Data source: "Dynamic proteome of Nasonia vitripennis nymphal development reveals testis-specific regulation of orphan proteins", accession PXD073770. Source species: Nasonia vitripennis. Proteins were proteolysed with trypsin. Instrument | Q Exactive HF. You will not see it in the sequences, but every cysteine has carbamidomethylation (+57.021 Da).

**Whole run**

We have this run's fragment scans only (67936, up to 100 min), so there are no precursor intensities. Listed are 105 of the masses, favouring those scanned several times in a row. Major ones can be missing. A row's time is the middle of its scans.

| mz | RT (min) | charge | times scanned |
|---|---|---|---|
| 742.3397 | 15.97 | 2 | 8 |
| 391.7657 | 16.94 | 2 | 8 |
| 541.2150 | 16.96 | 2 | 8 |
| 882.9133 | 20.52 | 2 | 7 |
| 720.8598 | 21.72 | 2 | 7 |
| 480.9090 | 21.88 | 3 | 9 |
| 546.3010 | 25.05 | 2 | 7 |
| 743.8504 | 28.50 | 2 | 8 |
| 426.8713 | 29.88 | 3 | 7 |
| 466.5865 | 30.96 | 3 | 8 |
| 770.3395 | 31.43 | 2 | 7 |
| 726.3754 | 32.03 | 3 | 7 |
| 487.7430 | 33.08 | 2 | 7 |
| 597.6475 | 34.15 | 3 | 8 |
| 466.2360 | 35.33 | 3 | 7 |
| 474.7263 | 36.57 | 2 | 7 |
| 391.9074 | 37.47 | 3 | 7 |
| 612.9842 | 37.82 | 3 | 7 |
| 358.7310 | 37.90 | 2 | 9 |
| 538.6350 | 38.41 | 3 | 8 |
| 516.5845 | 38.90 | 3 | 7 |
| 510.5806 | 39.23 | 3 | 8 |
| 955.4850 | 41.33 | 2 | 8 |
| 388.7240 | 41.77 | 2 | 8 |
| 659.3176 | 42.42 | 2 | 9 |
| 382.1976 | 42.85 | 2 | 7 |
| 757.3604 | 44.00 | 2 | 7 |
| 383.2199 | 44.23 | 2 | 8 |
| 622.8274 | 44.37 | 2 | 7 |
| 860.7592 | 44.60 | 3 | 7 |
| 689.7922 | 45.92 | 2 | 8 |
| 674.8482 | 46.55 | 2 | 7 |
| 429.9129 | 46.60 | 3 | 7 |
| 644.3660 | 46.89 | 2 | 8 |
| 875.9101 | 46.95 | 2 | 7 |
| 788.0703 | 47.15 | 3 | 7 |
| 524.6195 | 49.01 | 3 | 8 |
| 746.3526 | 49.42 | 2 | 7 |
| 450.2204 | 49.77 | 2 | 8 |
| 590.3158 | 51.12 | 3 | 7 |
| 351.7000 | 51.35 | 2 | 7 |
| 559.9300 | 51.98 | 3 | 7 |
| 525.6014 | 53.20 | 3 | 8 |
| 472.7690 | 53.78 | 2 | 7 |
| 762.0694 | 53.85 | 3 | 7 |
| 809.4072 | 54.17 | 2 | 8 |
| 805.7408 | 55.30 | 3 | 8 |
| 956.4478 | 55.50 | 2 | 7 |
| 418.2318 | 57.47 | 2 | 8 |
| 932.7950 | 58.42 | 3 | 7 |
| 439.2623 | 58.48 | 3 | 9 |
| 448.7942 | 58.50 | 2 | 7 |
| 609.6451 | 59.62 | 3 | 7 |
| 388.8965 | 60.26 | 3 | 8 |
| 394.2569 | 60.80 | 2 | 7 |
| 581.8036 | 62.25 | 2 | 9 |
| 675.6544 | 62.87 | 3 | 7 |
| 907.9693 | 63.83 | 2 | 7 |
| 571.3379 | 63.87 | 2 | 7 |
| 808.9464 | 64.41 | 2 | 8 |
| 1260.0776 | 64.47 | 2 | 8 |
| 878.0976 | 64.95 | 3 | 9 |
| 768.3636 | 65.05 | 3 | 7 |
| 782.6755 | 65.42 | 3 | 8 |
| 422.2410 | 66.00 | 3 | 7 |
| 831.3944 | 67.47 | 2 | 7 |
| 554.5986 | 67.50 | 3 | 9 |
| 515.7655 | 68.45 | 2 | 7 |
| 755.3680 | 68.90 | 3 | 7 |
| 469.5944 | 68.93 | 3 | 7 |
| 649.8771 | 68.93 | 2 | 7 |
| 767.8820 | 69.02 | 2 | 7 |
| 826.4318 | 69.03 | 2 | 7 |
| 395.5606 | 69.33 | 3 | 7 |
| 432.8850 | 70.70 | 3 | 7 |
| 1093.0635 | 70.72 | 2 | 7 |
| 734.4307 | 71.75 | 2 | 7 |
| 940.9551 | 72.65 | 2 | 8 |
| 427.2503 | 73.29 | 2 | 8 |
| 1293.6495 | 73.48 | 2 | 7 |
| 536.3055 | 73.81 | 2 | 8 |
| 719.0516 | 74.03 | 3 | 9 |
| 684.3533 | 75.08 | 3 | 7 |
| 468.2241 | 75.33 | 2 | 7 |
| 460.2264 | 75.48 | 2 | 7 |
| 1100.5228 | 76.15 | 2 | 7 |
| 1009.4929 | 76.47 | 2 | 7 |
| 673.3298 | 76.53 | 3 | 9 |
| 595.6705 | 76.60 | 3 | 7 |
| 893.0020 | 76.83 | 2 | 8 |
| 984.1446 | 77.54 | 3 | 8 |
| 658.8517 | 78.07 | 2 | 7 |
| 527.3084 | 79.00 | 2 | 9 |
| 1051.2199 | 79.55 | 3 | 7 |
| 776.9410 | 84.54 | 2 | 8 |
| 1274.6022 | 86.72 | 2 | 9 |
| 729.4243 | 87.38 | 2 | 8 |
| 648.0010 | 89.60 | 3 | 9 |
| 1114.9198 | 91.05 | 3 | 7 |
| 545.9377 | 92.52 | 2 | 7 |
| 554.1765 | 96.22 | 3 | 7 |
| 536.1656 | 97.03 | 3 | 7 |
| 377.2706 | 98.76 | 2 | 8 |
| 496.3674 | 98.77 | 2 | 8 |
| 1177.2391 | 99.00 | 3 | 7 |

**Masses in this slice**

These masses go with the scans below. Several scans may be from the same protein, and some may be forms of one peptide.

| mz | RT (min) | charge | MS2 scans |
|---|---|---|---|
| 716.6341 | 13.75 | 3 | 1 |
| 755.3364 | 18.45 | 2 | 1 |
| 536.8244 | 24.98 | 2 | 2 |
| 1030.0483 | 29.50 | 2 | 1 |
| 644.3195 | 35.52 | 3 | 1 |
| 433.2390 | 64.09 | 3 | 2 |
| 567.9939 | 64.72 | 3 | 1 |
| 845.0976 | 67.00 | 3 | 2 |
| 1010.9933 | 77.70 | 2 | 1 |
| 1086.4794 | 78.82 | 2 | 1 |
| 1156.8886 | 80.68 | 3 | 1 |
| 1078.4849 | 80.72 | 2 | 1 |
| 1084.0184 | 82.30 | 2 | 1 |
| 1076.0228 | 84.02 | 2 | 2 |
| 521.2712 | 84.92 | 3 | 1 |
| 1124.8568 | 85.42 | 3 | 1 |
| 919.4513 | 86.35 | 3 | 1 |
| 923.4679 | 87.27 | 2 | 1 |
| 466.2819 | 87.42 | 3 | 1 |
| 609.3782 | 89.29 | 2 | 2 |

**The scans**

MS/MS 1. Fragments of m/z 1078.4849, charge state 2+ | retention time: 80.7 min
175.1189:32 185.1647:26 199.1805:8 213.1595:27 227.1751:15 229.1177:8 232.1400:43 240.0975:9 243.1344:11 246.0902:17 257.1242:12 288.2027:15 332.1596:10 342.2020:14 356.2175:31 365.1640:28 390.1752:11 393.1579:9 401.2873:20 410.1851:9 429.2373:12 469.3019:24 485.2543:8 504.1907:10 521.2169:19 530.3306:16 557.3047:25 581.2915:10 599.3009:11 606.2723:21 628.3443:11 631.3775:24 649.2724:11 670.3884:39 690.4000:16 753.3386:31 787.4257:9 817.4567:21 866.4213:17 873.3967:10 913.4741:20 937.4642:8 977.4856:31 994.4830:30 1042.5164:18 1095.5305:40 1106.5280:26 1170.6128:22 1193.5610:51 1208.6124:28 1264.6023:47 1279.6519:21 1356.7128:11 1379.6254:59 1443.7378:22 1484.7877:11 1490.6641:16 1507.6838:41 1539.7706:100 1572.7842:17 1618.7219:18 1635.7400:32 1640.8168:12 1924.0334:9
Potential peptides:
  MGGFQQQDASECWTELIR	firm, 99%
Source protein: Ubiquitin carboxyl-terminal hydrolase (A0A7M7IR85)
Assigned peaks: {"y11": 1379.6254, "y9": 1193.5610, "y10": 1264.6023, "y12": 1507.6838, "y13": 1635.7400, "y1": 175.1189, "internal ELI": 356.2175, "y7": 977.4856, "a4": 365.1640, "y8": 1106.5280, "y5": 631.3775, "y6": 817.4567, "y3": 401.2873, "b5": 521.2169, "y13-NH3": 1618.7219, "b3": 246.0902, "y4": 530.3306, "y12-NH3": 1490.6641, "y2": 288.2027, "b6": 649.2724, "internal GGFQ": 390.1752, "y14-H2O²⁺": 873.3967, "b5-NH3": 504.1907, "b4": 393.1579}
Further peaks fit a co-eluting peptide: LVESSTPYALTGAIFSQDEK [z=2] - b2 213.1595, b3 342.2020, b4 429.2373, y5 606.2723, y6 753.3386, y7 866.4213, y8 937.4642, y9 994.4830, y10 1095.5305, y11 1208.6124, y12 1279.6519, y14 1539.7706, y15 1640.8168

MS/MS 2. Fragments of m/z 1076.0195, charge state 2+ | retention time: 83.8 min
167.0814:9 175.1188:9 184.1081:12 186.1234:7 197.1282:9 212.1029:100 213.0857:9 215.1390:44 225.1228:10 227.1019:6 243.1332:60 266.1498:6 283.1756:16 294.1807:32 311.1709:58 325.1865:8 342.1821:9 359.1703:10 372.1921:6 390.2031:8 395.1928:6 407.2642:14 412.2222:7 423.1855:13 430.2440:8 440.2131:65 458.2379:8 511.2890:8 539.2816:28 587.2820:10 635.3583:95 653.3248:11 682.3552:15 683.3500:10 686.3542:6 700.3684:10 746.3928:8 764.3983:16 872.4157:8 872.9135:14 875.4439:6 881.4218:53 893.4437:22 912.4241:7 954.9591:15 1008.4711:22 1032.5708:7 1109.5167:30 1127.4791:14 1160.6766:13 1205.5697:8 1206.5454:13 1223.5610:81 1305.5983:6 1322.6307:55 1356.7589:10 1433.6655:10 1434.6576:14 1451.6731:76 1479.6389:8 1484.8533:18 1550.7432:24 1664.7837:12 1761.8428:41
Potential peptides:
  ELFPNVEVNTDEEPMLFK	firm, 99%
Source protein: Ubiquitin carboxyl-terminal hydrolase (A0A7M7IR85)
Assigned peaks: {"internal PN": 212.1029, "y5": 635.3583, "y10": 1223.5610, "y12": 1451.6731, "internal PNVE": 440.2131, "b2": 243.1332, "internal PNV": 311.1709, "y11": 1322.6307, "y15²⁺": 881.4218, "a2": 215.1390, "y15": 1761.8428, "y2": 294.1807, "y9": 1109.5167, "internal PNVEV": 539.2816, "y13": 1550.7432, "y8": 1008.4711, "y7": 893.4437, "y6": 764.3983, "y16²⁺": 954.9591, "b6-H2O": 682.3552, "y3": 407.2642, "y15-NH3²⁺": 872.9135, "y12-NH3": 1434.6576, "y10-NH3": 1206.5454, "y14": 1664.7837, "internal PN-CO": 184.1081, "internal PNVEVN": 653.3248, "y12-H2O": 1433.6655, "b6": 700.3684, "internal FPN": 359.1703, "b2-H2O": 225.1228, "internal PML": 342.1821, "internal FPNV": 458.2379, "b3": 390.2031, "y15-H2O²⁺": 872.4157, "y6-H2O": 746.3928, "b3-H2O": 372.1921, "internal EP": 227.1019, "y11-NH3": 1305.5983}

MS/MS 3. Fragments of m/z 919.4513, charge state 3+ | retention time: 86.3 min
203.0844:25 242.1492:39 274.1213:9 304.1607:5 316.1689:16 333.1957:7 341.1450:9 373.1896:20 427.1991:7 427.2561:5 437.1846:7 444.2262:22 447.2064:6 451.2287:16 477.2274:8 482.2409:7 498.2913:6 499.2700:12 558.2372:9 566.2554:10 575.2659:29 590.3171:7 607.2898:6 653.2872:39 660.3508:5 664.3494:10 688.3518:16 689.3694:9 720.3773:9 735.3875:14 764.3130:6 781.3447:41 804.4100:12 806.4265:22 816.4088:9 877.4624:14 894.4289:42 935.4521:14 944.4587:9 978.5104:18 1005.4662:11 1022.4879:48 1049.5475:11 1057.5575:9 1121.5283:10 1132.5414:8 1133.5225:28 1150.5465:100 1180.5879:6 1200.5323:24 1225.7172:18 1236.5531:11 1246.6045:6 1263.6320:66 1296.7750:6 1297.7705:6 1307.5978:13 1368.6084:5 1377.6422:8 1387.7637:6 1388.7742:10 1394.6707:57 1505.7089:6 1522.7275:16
Potential peptides: no confident match

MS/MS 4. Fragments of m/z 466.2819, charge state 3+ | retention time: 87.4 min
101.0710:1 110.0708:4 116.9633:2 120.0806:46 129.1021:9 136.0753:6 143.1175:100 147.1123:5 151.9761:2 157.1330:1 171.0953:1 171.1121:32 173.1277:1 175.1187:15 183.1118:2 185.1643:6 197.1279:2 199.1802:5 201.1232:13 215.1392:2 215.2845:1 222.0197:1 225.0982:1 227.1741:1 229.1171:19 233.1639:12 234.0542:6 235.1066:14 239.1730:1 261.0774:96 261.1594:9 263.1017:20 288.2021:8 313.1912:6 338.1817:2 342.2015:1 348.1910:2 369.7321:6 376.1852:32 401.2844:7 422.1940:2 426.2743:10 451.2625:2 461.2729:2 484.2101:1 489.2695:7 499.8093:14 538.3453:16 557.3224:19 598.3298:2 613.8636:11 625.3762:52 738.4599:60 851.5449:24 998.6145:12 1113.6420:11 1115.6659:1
Potential peptides:
  AVIDFLLSHLIR	firm, 99%
Source protein: Active breakpoint cluster region-related protein (A0A7M7G3P5)
Assigned peaks: {"a2": 143.1175, "y6": 738.4599, "y5": 625.3762, "F immonium": 120.0806, "internal IDF": 376.1852, "b2": 171.1121, "y7": 851.5449, "internal DF": 263.1017, "y9²⁺": 557.3224, "internal ID": 229.1171, "y4": 538.3453, "y1": 175.1187, "y8²⁺": 499.8093, "internal DF-CO": 235.1066, "internal LS": 201.1232, "y8": 998.6145, "y10²⁺": 613.8636, "y9": 1113.6420, "y7²⁺": 426.2743, "y4-NH3²⁺": 261.1594, "y2": 288.2021, "y3": 401.2844, "internal IDFL": 489.2695, "y6²⁺": 369.7321, "y5²⁺": 313.1912, "internal LL-CO": 199.1802, "H immonium": 110.0708, "internal FLLS": 461.2729, "internal LS-H2O": 183.1118, "internal LSH": 338.1817, "internal LLSH": 451.2625, "internal LL": 227.1741, "internal LS-CO": 173.1277, "internal SH": 225.0982}

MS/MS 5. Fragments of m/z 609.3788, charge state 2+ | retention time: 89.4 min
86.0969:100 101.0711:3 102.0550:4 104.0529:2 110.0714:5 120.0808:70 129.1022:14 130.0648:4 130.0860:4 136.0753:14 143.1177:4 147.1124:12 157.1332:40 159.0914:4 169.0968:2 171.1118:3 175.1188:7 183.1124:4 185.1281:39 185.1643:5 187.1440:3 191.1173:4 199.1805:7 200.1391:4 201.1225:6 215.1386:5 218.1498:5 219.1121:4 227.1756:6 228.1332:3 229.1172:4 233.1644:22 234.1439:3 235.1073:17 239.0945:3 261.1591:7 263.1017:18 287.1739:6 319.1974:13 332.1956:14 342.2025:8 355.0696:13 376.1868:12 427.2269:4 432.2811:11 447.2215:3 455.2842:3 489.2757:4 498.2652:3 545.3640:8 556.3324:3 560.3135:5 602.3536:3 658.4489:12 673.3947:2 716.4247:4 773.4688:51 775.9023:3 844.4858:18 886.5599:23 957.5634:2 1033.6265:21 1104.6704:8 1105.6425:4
Potential peptides:
  LAFLDLLLTAK	firm, 99%
Source protein: Cytochrome P450 (100117687, A0A7M6US20)
Assigned peaks: {"L/I immonium": 86.0969, "F immonium": 120.0808, "y7": 773.4688, "a2": 157.1332, "b2": 185.1281, "y8": 886.5599, "internal FL-CO": 233.1644, "y9": 1033.6265, "y1-H2O": 129.1022, "b3": 332.1956, "y3": 319.1974, "y1": 147.1124, "y6": 658.4489, "y4": 432.2811, "y5": 545.3640, "internal LDL": 342.2025, "y10": 1104.6704, "internal FL": 261.1591, "internal LL-CO": 199.1805, "y2-NH3": 201.1225, "internal LL": 227.1756, "y2": 218.1498, "internal LT": 215.1386, "y2-H2O": 200.1391, "y1-NH3": 130.0860, "internal LD": 229.1172, "internal AF-CO": 191.1173, "internal AF": 219.1121, "internal LT-CO": 187.1440, "internal LDLL": 455.2842, "b6": 673.3947}
Further peaks fit a co-eluting peptide: DFIAGGVAAAISK [z=2] - y2 234.1439, b2 263.1017, b3 376.1868, b4 447.2215, y8 716.4247, y10 844.4858

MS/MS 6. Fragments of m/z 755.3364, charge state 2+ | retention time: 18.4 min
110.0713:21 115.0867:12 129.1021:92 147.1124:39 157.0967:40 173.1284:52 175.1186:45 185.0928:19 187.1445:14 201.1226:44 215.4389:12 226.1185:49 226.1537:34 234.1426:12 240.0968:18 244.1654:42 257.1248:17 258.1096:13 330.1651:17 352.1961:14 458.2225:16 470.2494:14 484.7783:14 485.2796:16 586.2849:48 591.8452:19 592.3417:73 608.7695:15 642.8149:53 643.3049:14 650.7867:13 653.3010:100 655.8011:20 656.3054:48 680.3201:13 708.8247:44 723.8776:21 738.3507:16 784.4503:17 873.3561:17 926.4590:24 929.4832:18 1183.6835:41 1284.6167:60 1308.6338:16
Potential peptides: none found

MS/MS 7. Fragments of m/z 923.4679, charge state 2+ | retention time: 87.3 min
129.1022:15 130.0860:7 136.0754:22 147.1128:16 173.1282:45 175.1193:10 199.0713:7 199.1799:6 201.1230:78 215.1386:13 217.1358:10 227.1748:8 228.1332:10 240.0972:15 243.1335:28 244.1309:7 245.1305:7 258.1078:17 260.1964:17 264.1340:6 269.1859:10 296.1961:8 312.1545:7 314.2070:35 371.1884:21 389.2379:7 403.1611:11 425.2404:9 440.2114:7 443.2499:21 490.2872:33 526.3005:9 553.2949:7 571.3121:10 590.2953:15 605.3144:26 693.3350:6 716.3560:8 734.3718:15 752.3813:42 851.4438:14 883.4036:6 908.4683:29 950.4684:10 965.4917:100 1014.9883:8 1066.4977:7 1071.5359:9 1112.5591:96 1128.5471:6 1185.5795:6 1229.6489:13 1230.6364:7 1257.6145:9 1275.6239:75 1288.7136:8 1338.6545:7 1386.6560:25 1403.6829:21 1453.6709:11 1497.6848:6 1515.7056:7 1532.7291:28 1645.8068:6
Potential peptides:
  SLIEQYFGGVFDTELK	firm, 99%
Source protein: Ubiquitin carboxyl-terminal hydrolase (A0A7M7IR85)
Assigned peaks: {"y9": 965.4917, "y10": 1112.5591, "b2": 201.1230, "y11": 1275.6239, "a2": 173.1282, "y6": 752.3813, "b3": 314.2070, "y4": 490.2872, "y8": 908.4683, "internal IE": 243.1335, "y13": 1532.7291, "y5": 605.3144, "y12-NH3": 1386.6560, "Y immonium": 136.0754, "b4": 443.2499, "y12": 1403.6829, "y2": 260.1964, "internal EQ": 258.1078, "y1": 147.1128, "y1-H2O": 129.1022, "internal EQ-H2O": 240.0972, "b6": 734.3718, "y7": 851.4438, "internal IE-CO": 215.1386, "b5": 571.3121, "b4-H2O": 425.2404, "y11-H2O": 1257.6145, "b6-H2O": 716.3560, "internal LI": 227.1748, "b3-H2O": 296.1961, "y13-NH3": 1515.7056, "y1-NH3": 130.0860, "y3": 389.2379, "b5-H2O": 553.2949, "y12-H2O²⁺": 693.3350, "internal LI-CO": 199.1799, "y14": 1645.8068}

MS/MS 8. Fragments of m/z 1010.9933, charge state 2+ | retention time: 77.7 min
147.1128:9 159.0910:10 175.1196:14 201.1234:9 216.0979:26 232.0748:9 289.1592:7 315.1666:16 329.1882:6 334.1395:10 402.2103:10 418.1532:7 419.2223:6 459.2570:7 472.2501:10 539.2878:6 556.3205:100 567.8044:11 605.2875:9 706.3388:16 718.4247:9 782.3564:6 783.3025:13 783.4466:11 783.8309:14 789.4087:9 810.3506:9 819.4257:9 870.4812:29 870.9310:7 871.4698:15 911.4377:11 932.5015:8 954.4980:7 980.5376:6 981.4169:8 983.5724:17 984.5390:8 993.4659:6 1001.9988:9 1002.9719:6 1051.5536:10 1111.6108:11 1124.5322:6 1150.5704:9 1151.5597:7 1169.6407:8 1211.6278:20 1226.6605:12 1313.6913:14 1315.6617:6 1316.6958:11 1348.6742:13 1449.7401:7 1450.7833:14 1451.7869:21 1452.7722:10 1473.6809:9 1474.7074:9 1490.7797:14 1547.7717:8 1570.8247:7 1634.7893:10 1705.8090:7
Potential peptides:
  SQVASSM[Oxidation]SGWLSGGIPGLNR as its M+1 isotope	good, 90%
Source protein: BSD domain-containing protein (100121657, A0A7M7Q613)
Assigned peaks: {"y5": 556.3205, "y9": 870.4812, "b2": 216.0979, "y10": 983.5724, "b3": 315.1666, "y13": 1313.6913, "y1": 175.1196, "y12": 1226.6605, "y8": 783.4466, "y16": 1634.7893, "W immonium": 159.0910, "prec-NH3²⁺": 1001.9988, "y11": 1169.6407, "y15": 1547.7717, "y2": 289.1592, "y17": 1705.8090, "y5-NH3": 539.2878}

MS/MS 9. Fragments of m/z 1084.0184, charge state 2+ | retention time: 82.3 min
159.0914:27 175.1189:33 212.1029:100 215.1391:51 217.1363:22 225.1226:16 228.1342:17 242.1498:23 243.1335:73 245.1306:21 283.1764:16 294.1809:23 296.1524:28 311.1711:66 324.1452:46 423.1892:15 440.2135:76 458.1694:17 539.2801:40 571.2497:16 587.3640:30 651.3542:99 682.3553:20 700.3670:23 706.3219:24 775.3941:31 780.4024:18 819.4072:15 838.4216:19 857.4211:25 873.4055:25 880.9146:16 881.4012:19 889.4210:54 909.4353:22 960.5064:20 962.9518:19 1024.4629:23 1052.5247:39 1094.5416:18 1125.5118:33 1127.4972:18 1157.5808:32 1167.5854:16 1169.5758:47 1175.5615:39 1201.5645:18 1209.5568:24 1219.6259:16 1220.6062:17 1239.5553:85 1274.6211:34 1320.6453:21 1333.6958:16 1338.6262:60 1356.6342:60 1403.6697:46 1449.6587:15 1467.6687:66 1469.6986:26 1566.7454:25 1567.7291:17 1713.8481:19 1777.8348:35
Relative to scan 2, this peptide measures about 16.00 Da heavier. Shared peaks include scan 2's b2, b6 and y2. Shifted by that mass: that scan's y5 to 651.3542, y6 to 780.4024, y7 to 909.4353, y8 to 1024.4629, y9 to 1125.5118.
Potential peptides:
  ELFPNVEVNTDEEPM[Oxidation]LFK	firm, 99%
Source protein: Ubiquitin carboxyl-terminal hydrolase (A0A7M7IR85)
Assigned peaks: {"y5": 651.3542, "y10": 1239.5553, "internal PNVE": 440.2135, "b2": 243.1335, "internal PNV": 311.1711, "y12": 1467.6687, "y11": 1338.6262, "y15²⁺": 889.4210, "a2": 215.1391, "y12-CH4SO": 1403.6697, "internal PNVEV": 539.2801, "y10-CH4SO": 1175.5615, "y15": 1777.8348, "y11-CH4SO": 1274.6211, "y9": 1125.5118, "y13": 1566.7454, "y15-CH4SO²⁺": 857.4211, "b6": 700.3670, "y2": 294.1809, "y8": 1024.4629, "y7": 909.4353, "b6-H2O": 682.3553, "y16²⁺": 962.9518, "y6": 780.4024, "y15-NH3²⁺": 880.9146, "b2-H2O": 225.1226, "y12-H2O": 1449.6587}

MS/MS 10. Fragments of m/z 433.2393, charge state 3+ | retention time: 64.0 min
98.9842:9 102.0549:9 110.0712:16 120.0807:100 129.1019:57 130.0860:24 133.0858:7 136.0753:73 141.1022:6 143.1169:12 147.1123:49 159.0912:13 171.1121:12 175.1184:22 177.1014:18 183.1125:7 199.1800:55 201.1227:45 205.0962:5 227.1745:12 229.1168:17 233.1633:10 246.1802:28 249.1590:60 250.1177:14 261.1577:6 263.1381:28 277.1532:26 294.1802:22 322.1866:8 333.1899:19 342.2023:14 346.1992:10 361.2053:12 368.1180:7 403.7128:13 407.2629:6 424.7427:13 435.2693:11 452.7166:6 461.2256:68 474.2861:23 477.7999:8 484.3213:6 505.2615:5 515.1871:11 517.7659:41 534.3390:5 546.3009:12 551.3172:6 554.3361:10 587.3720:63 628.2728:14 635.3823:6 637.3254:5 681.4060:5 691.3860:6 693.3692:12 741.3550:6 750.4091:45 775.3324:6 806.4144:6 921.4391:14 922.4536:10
Potential peptides: no confident match

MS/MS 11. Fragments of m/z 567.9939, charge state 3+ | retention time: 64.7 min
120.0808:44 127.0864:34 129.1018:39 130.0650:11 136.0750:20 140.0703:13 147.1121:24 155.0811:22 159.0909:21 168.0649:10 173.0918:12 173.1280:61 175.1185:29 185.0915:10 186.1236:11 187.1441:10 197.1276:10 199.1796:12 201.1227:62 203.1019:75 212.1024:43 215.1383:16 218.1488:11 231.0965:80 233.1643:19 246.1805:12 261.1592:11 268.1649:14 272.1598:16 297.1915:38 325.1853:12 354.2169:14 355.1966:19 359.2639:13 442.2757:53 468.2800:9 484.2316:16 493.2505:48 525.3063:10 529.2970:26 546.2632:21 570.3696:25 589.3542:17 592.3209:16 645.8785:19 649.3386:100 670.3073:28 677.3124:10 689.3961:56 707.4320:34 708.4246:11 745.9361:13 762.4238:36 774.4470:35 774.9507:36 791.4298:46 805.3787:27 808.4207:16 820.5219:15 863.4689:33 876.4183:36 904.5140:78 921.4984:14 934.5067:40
Potential peptides:
  GPGLSLEDLLHKPVAR	firm, 99%
Source protein: Active breakpoint cluster region-related protein (A0A7M7G3P5)
Assigned peaks: {"y12²⁺": 689.3961, "y4": 442.2757, "b3": 212.1024, "a4": 297.1915, "y14²⁺ 13C": 774.9507, "y14²⁺": 774.4470, "a2": 127.0864, "y6": 707.4320, "y1": 175.1185, "y5": 570.3696, "b2": 155.0811, "internal PGLS": 355.1966, "y11²⁺": 645.8785, "internal PGL": 268.1649, "y6²⁺": 354.2169, "y13²⁺": 745.9361, "b4": 325.1853, "b6": 525.3063, "internal PGLSL": 468.2800}

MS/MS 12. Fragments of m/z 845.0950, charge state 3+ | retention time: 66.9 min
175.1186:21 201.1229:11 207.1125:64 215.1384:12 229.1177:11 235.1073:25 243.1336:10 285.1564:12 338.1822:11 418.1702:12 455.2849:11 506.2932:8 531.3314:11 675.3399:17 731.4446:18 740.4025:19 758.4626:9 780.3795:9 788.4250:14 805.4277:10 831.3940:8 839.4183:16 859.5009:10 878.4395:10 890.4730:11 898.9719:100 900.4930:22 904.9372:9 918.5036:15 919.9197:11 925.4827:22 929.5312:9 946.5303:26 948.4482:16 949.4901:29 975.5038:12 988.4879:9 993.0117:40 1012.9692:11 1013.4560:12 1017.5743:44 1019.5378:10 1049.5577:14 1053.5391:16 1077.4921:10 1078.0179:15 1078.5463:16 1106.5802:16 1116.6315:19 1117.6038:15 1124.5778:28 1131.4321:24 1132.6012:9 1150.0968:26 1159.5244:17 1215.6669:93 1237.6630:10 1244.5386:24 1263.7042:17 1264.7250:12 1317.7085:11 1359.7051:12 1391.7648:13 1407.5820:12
Potential peptides:
  SFSGGLSTPGGGHQFVASQSITAALR	firm, 99%
Source protein: Ubiquitin carboxyl-terminal hydrolase (A0A7M7IR85)
Assigned peaks: {"y18²⁺": 898.9719, "a2": 207.1125, "y10": 1017.5743, "y20²⁺": 993.0117, "y19²⁺": 949.4901, "y24²⁺": 1150.0968, "y9": 946.5303, "b2": 235.1073, "y1": 175.1186, "y11": 1116.6315, "y7": 731.4446, "y12": 1263.7042, "y23²⁺": 1106.5802, "b11": 948.4482, "prec-NH3³⁺": 839.4183, "y21²⁺": 1049.5577, "y13": 1391.7648, "b5-H2O": 418.1702, "internal IT": 215.1384, "y18-NH3²⁺": 890.4730, "y5": 531.3314, "internal LS": 201.1229, "y8": 859.5009}

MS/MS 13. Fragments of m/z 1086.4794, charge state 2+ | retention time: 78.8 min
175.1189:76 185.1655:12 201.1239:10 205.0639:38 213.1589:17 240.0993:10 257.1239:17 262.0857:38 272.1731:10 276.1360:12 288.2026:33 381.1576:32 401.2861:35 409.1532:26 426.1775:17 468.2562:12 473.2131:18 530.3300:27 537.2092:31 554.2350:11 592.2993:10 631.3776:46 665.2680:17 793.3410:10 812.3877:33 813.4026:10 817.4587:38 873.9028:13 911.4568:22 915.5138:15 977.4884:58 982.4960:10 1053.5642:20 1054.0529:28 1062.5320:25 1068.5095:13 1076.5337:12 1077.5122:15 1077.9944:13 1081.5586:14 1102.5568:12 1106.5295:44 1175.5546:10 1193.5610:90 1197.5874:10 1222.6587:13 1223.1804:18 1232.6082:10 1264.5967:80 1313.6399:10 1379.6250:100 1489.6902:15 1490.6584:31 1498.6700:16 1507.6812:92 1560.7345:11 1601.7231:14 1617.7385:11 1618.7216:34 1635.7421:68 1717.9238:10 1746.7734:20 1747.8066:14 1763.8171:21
Compared with scan 1, this peptide measures about 15.99 Da heavier. The peaks in common include that scan's y6, y7, y8, y9, y10, y11, y12 and y13. Shifted by that mass: that scan's b3 to 262.0857, b4 to 409.1532, b5 to 537.2092, b6 to 665.2680.
Potential peptides:
  M[Oxidation]GGFQQQDASECWTELIR	firm, 99%
Source protein: Ubiquitin carboxyl-terminal hydrolase (A0A7M7IR85)
Assigned peaks: {"y11": 1379.6250, "y12": 1507.6812, "y9": 1193.5610, "y10": 1264.5967, "y1": 175.1189, "y13": 1635.7421, "y7": 977.4884, "y5": 631.3776, "y8": 1106.5295, "b3": 262.0857, "b2": 205.0639, "y6": 817.4587, "y3": 401.2861, "y13-NH3": 1618.7216, "y2": 288.2026, "a4": 381.1576, "y12-NH3": 1490.6584, "b5": 537.2092, "y4": 530.3300, "b4": 409.1532, "y14-NH3": 1746.7734, "b5-CH4SO": 473.2131, "internal QQ": 257.1239, "b6": 665.2680, "internal FQ": 276.1360, "y13-H2O": 1617.7385, "y9-H2O": 1175.5546}

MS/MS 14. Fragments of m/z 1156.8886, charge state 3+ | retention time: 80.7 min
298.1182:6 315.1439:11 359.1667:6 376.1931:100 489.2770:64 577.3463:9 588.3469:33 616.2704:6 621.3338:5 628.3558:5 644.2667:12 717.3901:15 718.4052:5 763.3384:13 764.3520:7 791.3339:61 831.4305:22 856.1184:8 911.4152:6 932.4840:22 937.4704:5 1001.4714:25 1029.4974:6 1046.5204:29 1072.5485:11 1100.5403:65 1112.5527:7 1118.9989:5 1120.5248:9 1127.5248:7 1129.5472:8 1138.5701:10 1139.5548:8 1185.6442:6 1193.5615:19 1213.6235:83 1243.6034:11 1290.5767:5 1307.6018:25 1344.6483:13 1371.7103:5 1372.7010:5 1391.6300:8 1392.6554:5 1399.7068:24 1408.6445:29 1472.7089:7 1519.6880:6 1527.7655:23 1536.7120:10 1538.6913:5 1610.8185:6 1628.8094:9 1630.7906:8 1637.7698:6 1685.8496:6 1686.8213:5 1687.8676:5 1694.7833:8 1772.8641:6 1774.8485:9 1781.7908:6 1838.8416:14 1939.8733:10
Potential peptides: unassigned

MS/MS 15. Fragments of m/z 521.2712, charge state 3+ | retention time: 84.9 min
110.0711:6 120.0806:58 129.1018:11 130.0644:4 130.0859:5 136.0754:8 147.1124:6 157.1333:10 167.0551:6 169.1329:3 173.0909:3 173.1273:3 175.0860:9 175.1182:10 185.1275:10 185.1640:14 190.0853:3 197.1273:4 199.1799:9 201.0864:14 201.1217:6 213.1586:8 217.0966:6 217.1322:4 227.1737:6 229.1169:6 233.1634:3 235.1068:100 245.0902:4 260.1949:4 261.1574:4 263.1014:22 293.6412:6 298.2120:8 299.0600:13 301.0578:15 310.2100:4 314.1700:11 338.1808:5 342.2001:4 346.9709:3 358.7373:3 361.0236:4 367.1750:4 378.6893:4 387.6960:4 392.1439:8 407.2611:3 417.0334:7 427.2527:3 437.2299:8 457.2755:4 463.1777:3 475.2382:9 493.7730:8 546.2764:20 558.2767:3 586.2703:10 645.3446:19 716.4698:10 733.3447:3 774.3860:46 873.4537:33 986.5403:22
Potential peptides:
  DFEAILVEVAHYR	firm, 99%
Source protein: E3 ubiquitin-protein ligase (A0A7M7QI40)
Assigned peaks: {"a2": 235.1068, "F immonium": 120.0806, "y6": 774.3860, "y7": 873.4537, "b2": 263.1014, "y8": 986.5403, "y4": 546.2764, "y5": 645.3446, "internal EA": 201.0864, "internal LV-CO": 185.1640, "internal EAI": 314.1700, "internal AI": 185.1275, "y1": 175.1182, "internal AI-CO": 157.1333, "internal IL-CO": 199.1799, "y3": 475.2382, "Y immonium": 136.0754, "b3": 392.1439, "internal LV": 213.1586, "y8²⁺": 493.7730, "internal AIL": 298.2120, "y7²⁺": 437.2299, "internal VE": 229.1169, "internal IL": 227.1737, "H immonium": 110.0711, "internal VE-CO": 201.1217, "y2": 338.1808, "y6-H2O²⁺": 378.6893, "b2-H2O": 245.0902, "internal LVE": 342.2001, "y6²⁺": 387.6960, "internal EAIL": 427.2527, "internal EA-CO": 173.0909, "b4": 463.1777}

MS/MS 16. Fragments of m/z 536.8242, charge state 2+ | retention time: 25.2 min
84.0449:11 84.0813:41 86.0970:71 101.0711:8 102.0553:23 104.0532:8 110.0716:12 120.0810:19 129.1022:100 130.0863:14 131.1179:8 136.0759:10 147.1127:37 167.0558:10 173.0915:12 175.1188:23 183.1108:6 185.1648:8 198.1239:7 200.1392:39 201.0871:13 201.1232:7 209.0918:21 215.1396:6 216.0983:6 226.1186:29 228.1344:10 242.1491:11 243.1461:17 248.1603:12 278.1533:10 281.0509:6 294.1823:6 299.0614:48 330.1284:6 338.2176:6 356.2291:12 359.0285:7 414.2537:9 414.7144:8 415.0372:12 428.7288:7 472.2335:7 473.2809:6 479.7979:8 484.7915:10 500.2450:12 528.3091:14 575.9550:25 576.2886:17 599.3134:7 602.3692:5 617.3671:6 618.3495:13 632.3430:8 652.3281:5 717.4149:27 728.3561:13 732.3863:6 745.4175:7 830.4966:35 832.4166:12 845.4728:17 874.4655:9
Potential peptides:
  NKLVEQITK	firm, 99%
Source protein: Ubiquitin carboxyl-terminal hydrolase (A0A7M7IR85)
Assigned peaks: {"y1-H2O": 129.1022, "L/I immonium": 86.0970, "K-NH3 immonium": 84.0813, "y1": 147.1127, "y7": 830.4966, "b2-NH3": 226.1186, "y6": 717.4149, "E immonium": 102.0553, "b2": 243.1461, "y1-NH3": 130.0863, "prec-NH3²⁺": 528.3091, "y5": 618.3495, "y2": 248.1603, "b3": 356.2291, "E-H2O immonium": 84.0449, "Q immonium": 101.0711, "y8²⁺": 479.7979, "b3-H2O": 338.2176}

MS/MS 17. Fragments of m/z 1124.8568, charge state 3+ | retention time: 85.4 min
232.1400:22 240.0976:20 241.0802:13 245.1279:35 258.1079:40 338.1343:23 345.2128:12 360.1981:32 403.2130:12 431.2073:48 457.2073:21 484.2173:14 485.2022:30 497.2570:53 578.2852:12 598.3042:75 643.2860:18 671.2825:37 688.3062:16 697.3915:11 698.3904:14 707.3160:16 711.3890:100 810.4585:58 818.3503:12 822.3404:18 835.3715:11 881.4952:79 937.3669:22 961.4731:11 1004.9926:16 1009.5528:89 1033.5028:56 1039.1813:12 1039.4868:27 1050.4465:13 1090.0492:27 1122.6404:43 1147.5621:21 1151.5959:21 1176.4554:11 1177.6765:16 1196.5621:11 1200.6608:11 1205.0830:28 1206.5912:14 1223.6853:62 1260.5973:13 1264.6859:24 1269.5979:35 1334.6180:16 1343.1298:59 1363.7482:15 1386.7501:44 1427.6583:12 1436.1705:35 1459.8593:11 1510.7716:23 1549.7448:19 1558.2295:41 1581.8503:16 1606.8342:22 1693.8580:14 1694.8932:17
Potential peptides:
  QEPFWFEDDLGSNNSGYYTLQAVLTHQGR	firm, 99%
Source protein: Ubiquitin carboxyl-terminal hydrolase (A0A7M7IR85)
Assigned peaks: {"y6": 711.3890, "y9": 1009.5528, "y8": 881.4952, "y5": 598.3042, "y11": 1223.6853, "y24²⁺": 1343.1298, "y7": 810.4585, "y19²⁺": 1033.5028, "y4": 497.2570, "internal PFW": 431.2073, "y12": 1386.7501, "y10": 1122.6404, "y27²⁺": 1558.2295, "b2": 258.1079, "b5-NH3": 671.2825, "y23²⁺": 1269.5979, "y25²⁺": 1436.1705, "internal PF": 245.1279, "y3": 360.1981, "b4-NH3": 485.2022, "y22²⁺": 1205.0830, "y20²⁺": 1090.0492, "b3-NH3": 338.1343, "y14": 1606.8342, "y2": 232.1400, "y21²⁺": 1147.5621, "b2-H2O": 240.0976, "internal PFWFED": 822.3404, "b5": 688.3062, "internal PFWFE": 707.3160, "y24-NH3²⁺": 1334.6180, "y18²⁺": 1004.9926, "y15": 1693.8580, "b4-H2O": 484.2173, "b2-NH3": 241.0802, "y23-H2O²⁺": 1260.5973, "b6-NH3": 818.3503, "y25-NH3²⁺": 1427.6583, "b6": 835.3715, "y22-NH3²⁺": 1196.5621, "y17²⁺": 961.4731, "b9-H2O": 1176.4554}

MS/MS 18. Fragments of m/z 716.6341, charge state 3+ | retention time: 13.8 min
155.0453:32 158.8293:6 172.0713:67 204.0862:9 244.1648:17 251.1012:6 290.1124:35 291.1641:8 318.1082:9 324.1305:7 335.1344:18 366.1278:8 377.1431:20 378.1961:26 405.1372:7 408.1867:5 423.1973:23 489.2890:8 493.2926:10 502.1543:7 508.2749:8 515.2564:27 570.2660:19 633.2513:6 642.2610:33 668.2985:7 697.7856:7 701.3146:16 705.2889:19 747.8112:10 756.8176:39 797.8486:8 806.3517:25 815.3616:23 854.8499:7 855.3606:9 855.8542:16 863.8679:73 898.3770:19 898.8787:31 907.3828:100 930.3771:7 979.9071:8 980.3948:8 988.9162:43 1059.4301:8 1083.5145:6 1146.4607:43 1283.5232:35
Potential peptides:
  GNYSDVTQHSEDNGEHSGSK	firm, 99%
Source protein: Cytochrome P450 (100117687, A0A7M6US20)
Assigned peaks: {"y17²⁺": 907.3828, "y16²⁺": 863.8679, "b2": 172.0713, "y18²⁺": 988.9162, "y11": 1146.4607, "y14²⁺": 756.8176, "y12": 1283.5232, "y12²⁺": 642.2610, "b2-NH3": 155.0453, "y17-NH3²⁺": 898.8787, "y5": 515.2564, "y4": 378.1961, "y15²⁺": 806.3517, "y8": 815.3616, "y17-H2O²⁺": 898.3770, "b3": 335.1344, "y7": 701.3146, "y14-H2O²⁺": 747.8112, "y16-NH3²⁺": 855.3606, "b3-NH3": 318.1082, "y3": 291.1641, "y10": 1059.4301, "y18-NH3²⁺": 980.3948, "y18-H2O²⁺": 979.9071, "y15-NH3²⁺": 797.8486, "internal YSD": 366.1278, "y13-NH3²⁺": 697.7856, "b4-NH3": 405.1372, "internal GEH": 324.1305, "y9": 930.3771, "y16-H2O²⁺": 854.8499, "y12-H2O²⁺": 633.2513, "internal YS": 251.1012, "y8²⁺": 408.1867}

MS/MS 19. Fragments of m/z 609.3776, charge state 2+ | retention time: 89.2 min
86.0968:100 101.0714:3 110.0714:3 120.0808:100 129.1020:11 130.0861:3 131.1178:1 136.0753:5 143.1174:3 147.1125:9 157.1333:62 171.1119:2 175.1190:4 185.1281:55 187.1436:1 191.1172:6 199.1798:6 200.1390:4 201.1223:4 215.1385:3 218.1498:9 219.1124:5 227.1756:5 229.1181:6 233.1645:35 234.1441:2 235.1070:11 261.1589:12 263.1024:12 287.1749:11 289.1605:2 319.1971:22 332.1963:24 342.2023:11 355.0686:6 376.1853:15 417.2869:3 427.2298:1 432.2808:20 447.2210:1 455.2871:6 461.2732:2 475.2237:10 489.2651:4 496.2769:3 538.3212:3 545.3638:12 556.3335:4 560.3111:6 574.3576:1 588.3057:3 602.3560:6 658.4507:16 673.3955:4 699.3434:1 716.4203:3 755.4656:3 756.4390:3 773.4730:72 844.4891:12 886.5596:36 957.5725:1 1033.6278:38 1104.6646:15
The same precursor as scan 5 and at about the same time. Recurring here: that scan's y3, y4, y5, y6, y7, y8, y9 and y10.
Potential peptides:
  LAFLDLLLTAK	firm, 99%
Source protein: Cytochrome P450 (100117687, A0A7M6US20)
Assigned peaks: {"L/I immonium": 86.0968, "F immonium": 120.0808, "y7": 773.4730, "a2": 157.1333, "b2": 185.1281, "y9": 1033.6278, "y8": 886.5596, "internal FL-CO": 233.1645, "b3": 332.1963, "y3": 319.1971, "y4": 432.2808, "y6": 658.4507, "y10": 1104.6646, "internal FL": 261.1589, "y5": 545.3638, "internal LDL": 342.2023, "y1-H2O": 129.1020, "y2": 218.1498, "y1": 147.1125, "internal LD": 229.1181, "internal LDLL": 455.2871, "b5": 560.3111, "internal AF-CO": 191.1172, "internal LL-CO": 199.1798, "internal AF": 219.1124, "internal LL": 227.1756, "y2-NH3": 201.1223, "y2-H2O": 200.1390, "b6": 673.3955, "y1-NH3": 130.0861, "y7-H2O": 755.4656, "internal LT": 215.1385, "internal LT-CO": 187.1436}
Further peaks fit a co-eluting peptide: DFIAGGVAAAISK [z=2] - y2 234.1441, b2 263.1024, b3 376.1853, b4 447.2210, y10 844.4891, y11 957.5725

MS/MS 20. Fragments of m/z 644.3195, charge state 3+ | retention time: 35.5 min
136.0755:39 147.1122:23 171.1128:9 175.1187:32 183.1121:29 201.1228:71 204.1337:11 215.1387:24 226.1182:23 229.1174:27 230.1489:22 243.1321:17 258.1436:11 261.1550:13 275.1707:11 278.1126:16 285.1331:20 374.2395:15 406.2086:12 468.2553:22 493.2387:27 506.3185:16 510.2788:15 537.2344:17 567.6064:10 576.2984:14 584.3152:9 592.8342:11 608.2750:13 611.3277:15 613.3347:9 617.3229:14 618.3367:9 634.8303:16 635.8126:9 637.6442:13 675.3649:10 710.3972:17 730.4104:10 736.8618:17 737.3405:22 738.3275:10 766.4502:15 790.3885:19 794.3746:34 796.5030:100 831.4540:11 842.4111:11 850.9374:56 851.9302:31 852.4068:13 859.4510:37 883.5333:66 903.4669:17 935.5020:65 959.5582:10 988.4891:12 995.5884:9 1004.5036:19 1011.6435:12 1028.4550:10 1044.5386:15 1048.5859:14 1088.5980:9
Potential peptides:
  EVLDCSHGKLDVSDVQK as its M+2 isotope	firm, 99%
Source protein: Cytochrome P450 (100117687, A0A7M6US20)
Assigned peaks: {"a2": 201.1228, "y14²⁺": 794.3746, "b2": 229.1174, "y1": 147.1122, "y7": 790.3885, "y13²⁺": 736.8618, "y8": 903.4669, "y3": 374.2395, "y5": 576.2984, "prec-H2O³⁺": 637.6442, "y15-NH3²⁺": 842.4111, "y2": 275.1707, "y2-NH3": 258.1436, "y6": 675.3649, "y10": 1088.5980, "y11²⁺": 613.3347}

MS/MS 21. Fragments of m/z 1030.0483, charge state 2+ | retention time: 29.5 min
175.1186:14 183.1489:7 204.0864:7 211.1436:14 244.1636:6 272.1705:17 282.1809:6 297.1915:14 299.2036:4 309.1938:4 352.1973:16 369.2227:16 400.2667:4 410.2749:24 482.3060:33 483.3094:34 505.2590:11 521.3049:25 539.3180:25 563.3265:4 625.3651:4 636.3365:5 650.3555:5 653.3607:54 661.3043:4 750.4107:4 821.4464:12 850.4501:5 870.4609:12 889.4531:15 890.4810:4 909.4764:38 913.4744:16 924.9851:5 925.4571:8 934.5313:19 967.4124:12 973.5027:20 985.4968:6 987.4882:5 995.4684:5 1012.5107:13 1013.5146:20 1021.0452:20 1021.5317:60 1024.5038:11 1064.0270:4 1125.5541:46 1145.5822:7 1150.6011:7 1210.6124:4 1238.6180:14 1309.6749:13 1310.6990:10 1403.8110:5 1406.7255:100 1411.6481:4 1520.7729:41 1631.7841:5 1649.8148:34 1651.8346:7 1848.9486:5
Potential peptides:
  LPAKENPAITDSTASYKPR	firm, 99%
Source protein: Ubiquitin carboxyl-terminal hydrolase (A0A7M7IR85)
Assigned peaks: {"y13": 1406.7255, "prec-NH3²⁺": 1021.5317, "b6": 653.3607, "y10": 1125.5541, "y14": 1520.7729, "y8": 909.4764, "y15": 1649.8148, "b5-H2O": 521.3049, "b5": 539.3180, "b4": 410.2749, "prec-H2O²⁺": 1021.0452, "y18²⁺": 973.5027, "b9": 934.5313, "y2": 272.1705, "y16²⁺": 889.4531, "y11": 1238.6180, "internal PAK": 297.1915, "y1": 175.1186, "b2": 211.1436, "y12": 1309.6749, "b8": 821.4464, "y9": 1024.5038, "b11": 1150.6011, "a2": 183.1489, "b3": 282.1809, "y17²⁺": 924.9851, "y5": 650.3555, "b6-NH3": 636.3365, "y17": 1848.9486, "y15-H2O": 1631.7841, "y4": 563.3265, "a6": 625.3651, "b7": 750.4107, "y3": 400.2667}

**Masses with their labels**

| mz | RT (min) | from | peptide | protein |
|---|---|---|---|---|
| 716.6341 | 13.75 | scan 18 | GNYSDVTQHSEDNGEHSGSK | Cytochrome P450 (A0A7M6US20) |
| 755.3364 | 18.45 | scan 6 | no label | - |
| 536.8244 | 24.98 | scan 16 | NKLVEQITK | Ubiquitin carboxyl-terminal hydrolase (A0A7M7IR85) |
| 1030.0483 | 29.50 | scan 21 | LPAKENPAITDSTASYKPR | Ubiquitin carboxyl-terminal hydrolase (A0A7M7IR85) |
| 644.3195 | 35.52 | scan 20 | EVLDCSHGKLDVSDVQK as its M+2 isotope | Cytochrome P450 (A0A7M6US20) |
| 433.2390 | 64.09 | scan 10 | no label | - |
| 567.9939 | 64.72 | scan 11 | GPGLSLEDLLHKPVAR | Active breakpoint cluster region-related protein (A0A7M7G3P5) |
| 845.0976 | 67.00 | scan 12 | SFSGGLSTPGGGHQFVASQSITAALR | Ubiquitin carboxyl-terminal hydrolase (A0A7M7IR85) |
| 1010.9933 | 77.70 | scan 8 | SQVASSM[Oxidation]SGWLSGGIPGLNR as its M+1 isotope | BSD domain-containing protein (A0A7M7Q613) |
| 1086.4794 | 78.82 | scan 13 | M[Oxidation]GGFQQQDASECWTELIR | Ubiquitin carboxyl-terminal hydrolase (A0A7M7IR85) |
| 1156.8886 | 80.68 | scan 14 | no label | - |
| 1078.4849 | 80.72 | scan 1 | MGGFQQQDASECWTELIR | Ubiquitin carboxyl-terminal hydrolase (A0A7M7IR85) |
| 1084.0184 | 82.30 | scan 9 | ELFPNVEVNTDEEPM[Oxidation]LFK | Ubiquitin carboxyl-terminal hydrolase (A0A7M7IR85) |
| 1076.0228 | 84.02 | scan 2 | ELFPNVEVNTDEEPMLFK | Ubiquitin carboxyl-terminal hydrolase (A0A7M7IR85) |
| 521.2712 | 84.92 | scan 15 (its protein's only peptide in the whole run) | DFEAILVEVAHYR | E3 ubiquitin-protein ligase (A0A7M7QI40) (rests on one peptide) |
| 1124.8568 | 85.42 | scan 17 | QEPFWFEDDLGSNNSGYYTLQAVLTHQGR | Ubiquitin carboxyl-terminal hydrolase (A0A7M7IR85) |
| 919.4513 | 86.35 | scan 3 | no label | - |
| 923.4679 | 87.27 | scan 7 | SLIEQYFGGVFDTELK | Ubiquitin carboxyl-terminal hydrolase (A0A7M7IR85) |
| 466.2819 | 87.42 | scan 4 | AVIDFLLSHLIR | Active breakpoint cluster region-related protein (A0A7M7G3P5) |
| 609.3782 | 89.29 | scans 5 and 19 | LAFLDLLLTAK | Cytochrome P450 (A0A7M6US20) |

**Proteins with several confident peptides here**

- Scans 1, 2, 7, 9, 12, 13, 16, 17 and 21: 7 peptides of Ubiquitin carboxyl-terminal hydrolase (A0A7M7IR85). These scans cover residues 13-30, 136-161, 195-212, 218-252, 288-296 and 400-428 of its 511 residues.
- Scans 4 and 11: 2 peptides of Active breakpoint cluster region-related protein (A0A7M7G3P5). These scans cover residues 465-480 and 998-1009 of its 1079 residues.
- Scans 5, 18, 19 and 20: 3 peptides of Cytochrome P450 (100117687, A0A7M6US20). These scans cover residues 262-281, 284-294 and 346-362 of its 509 residues.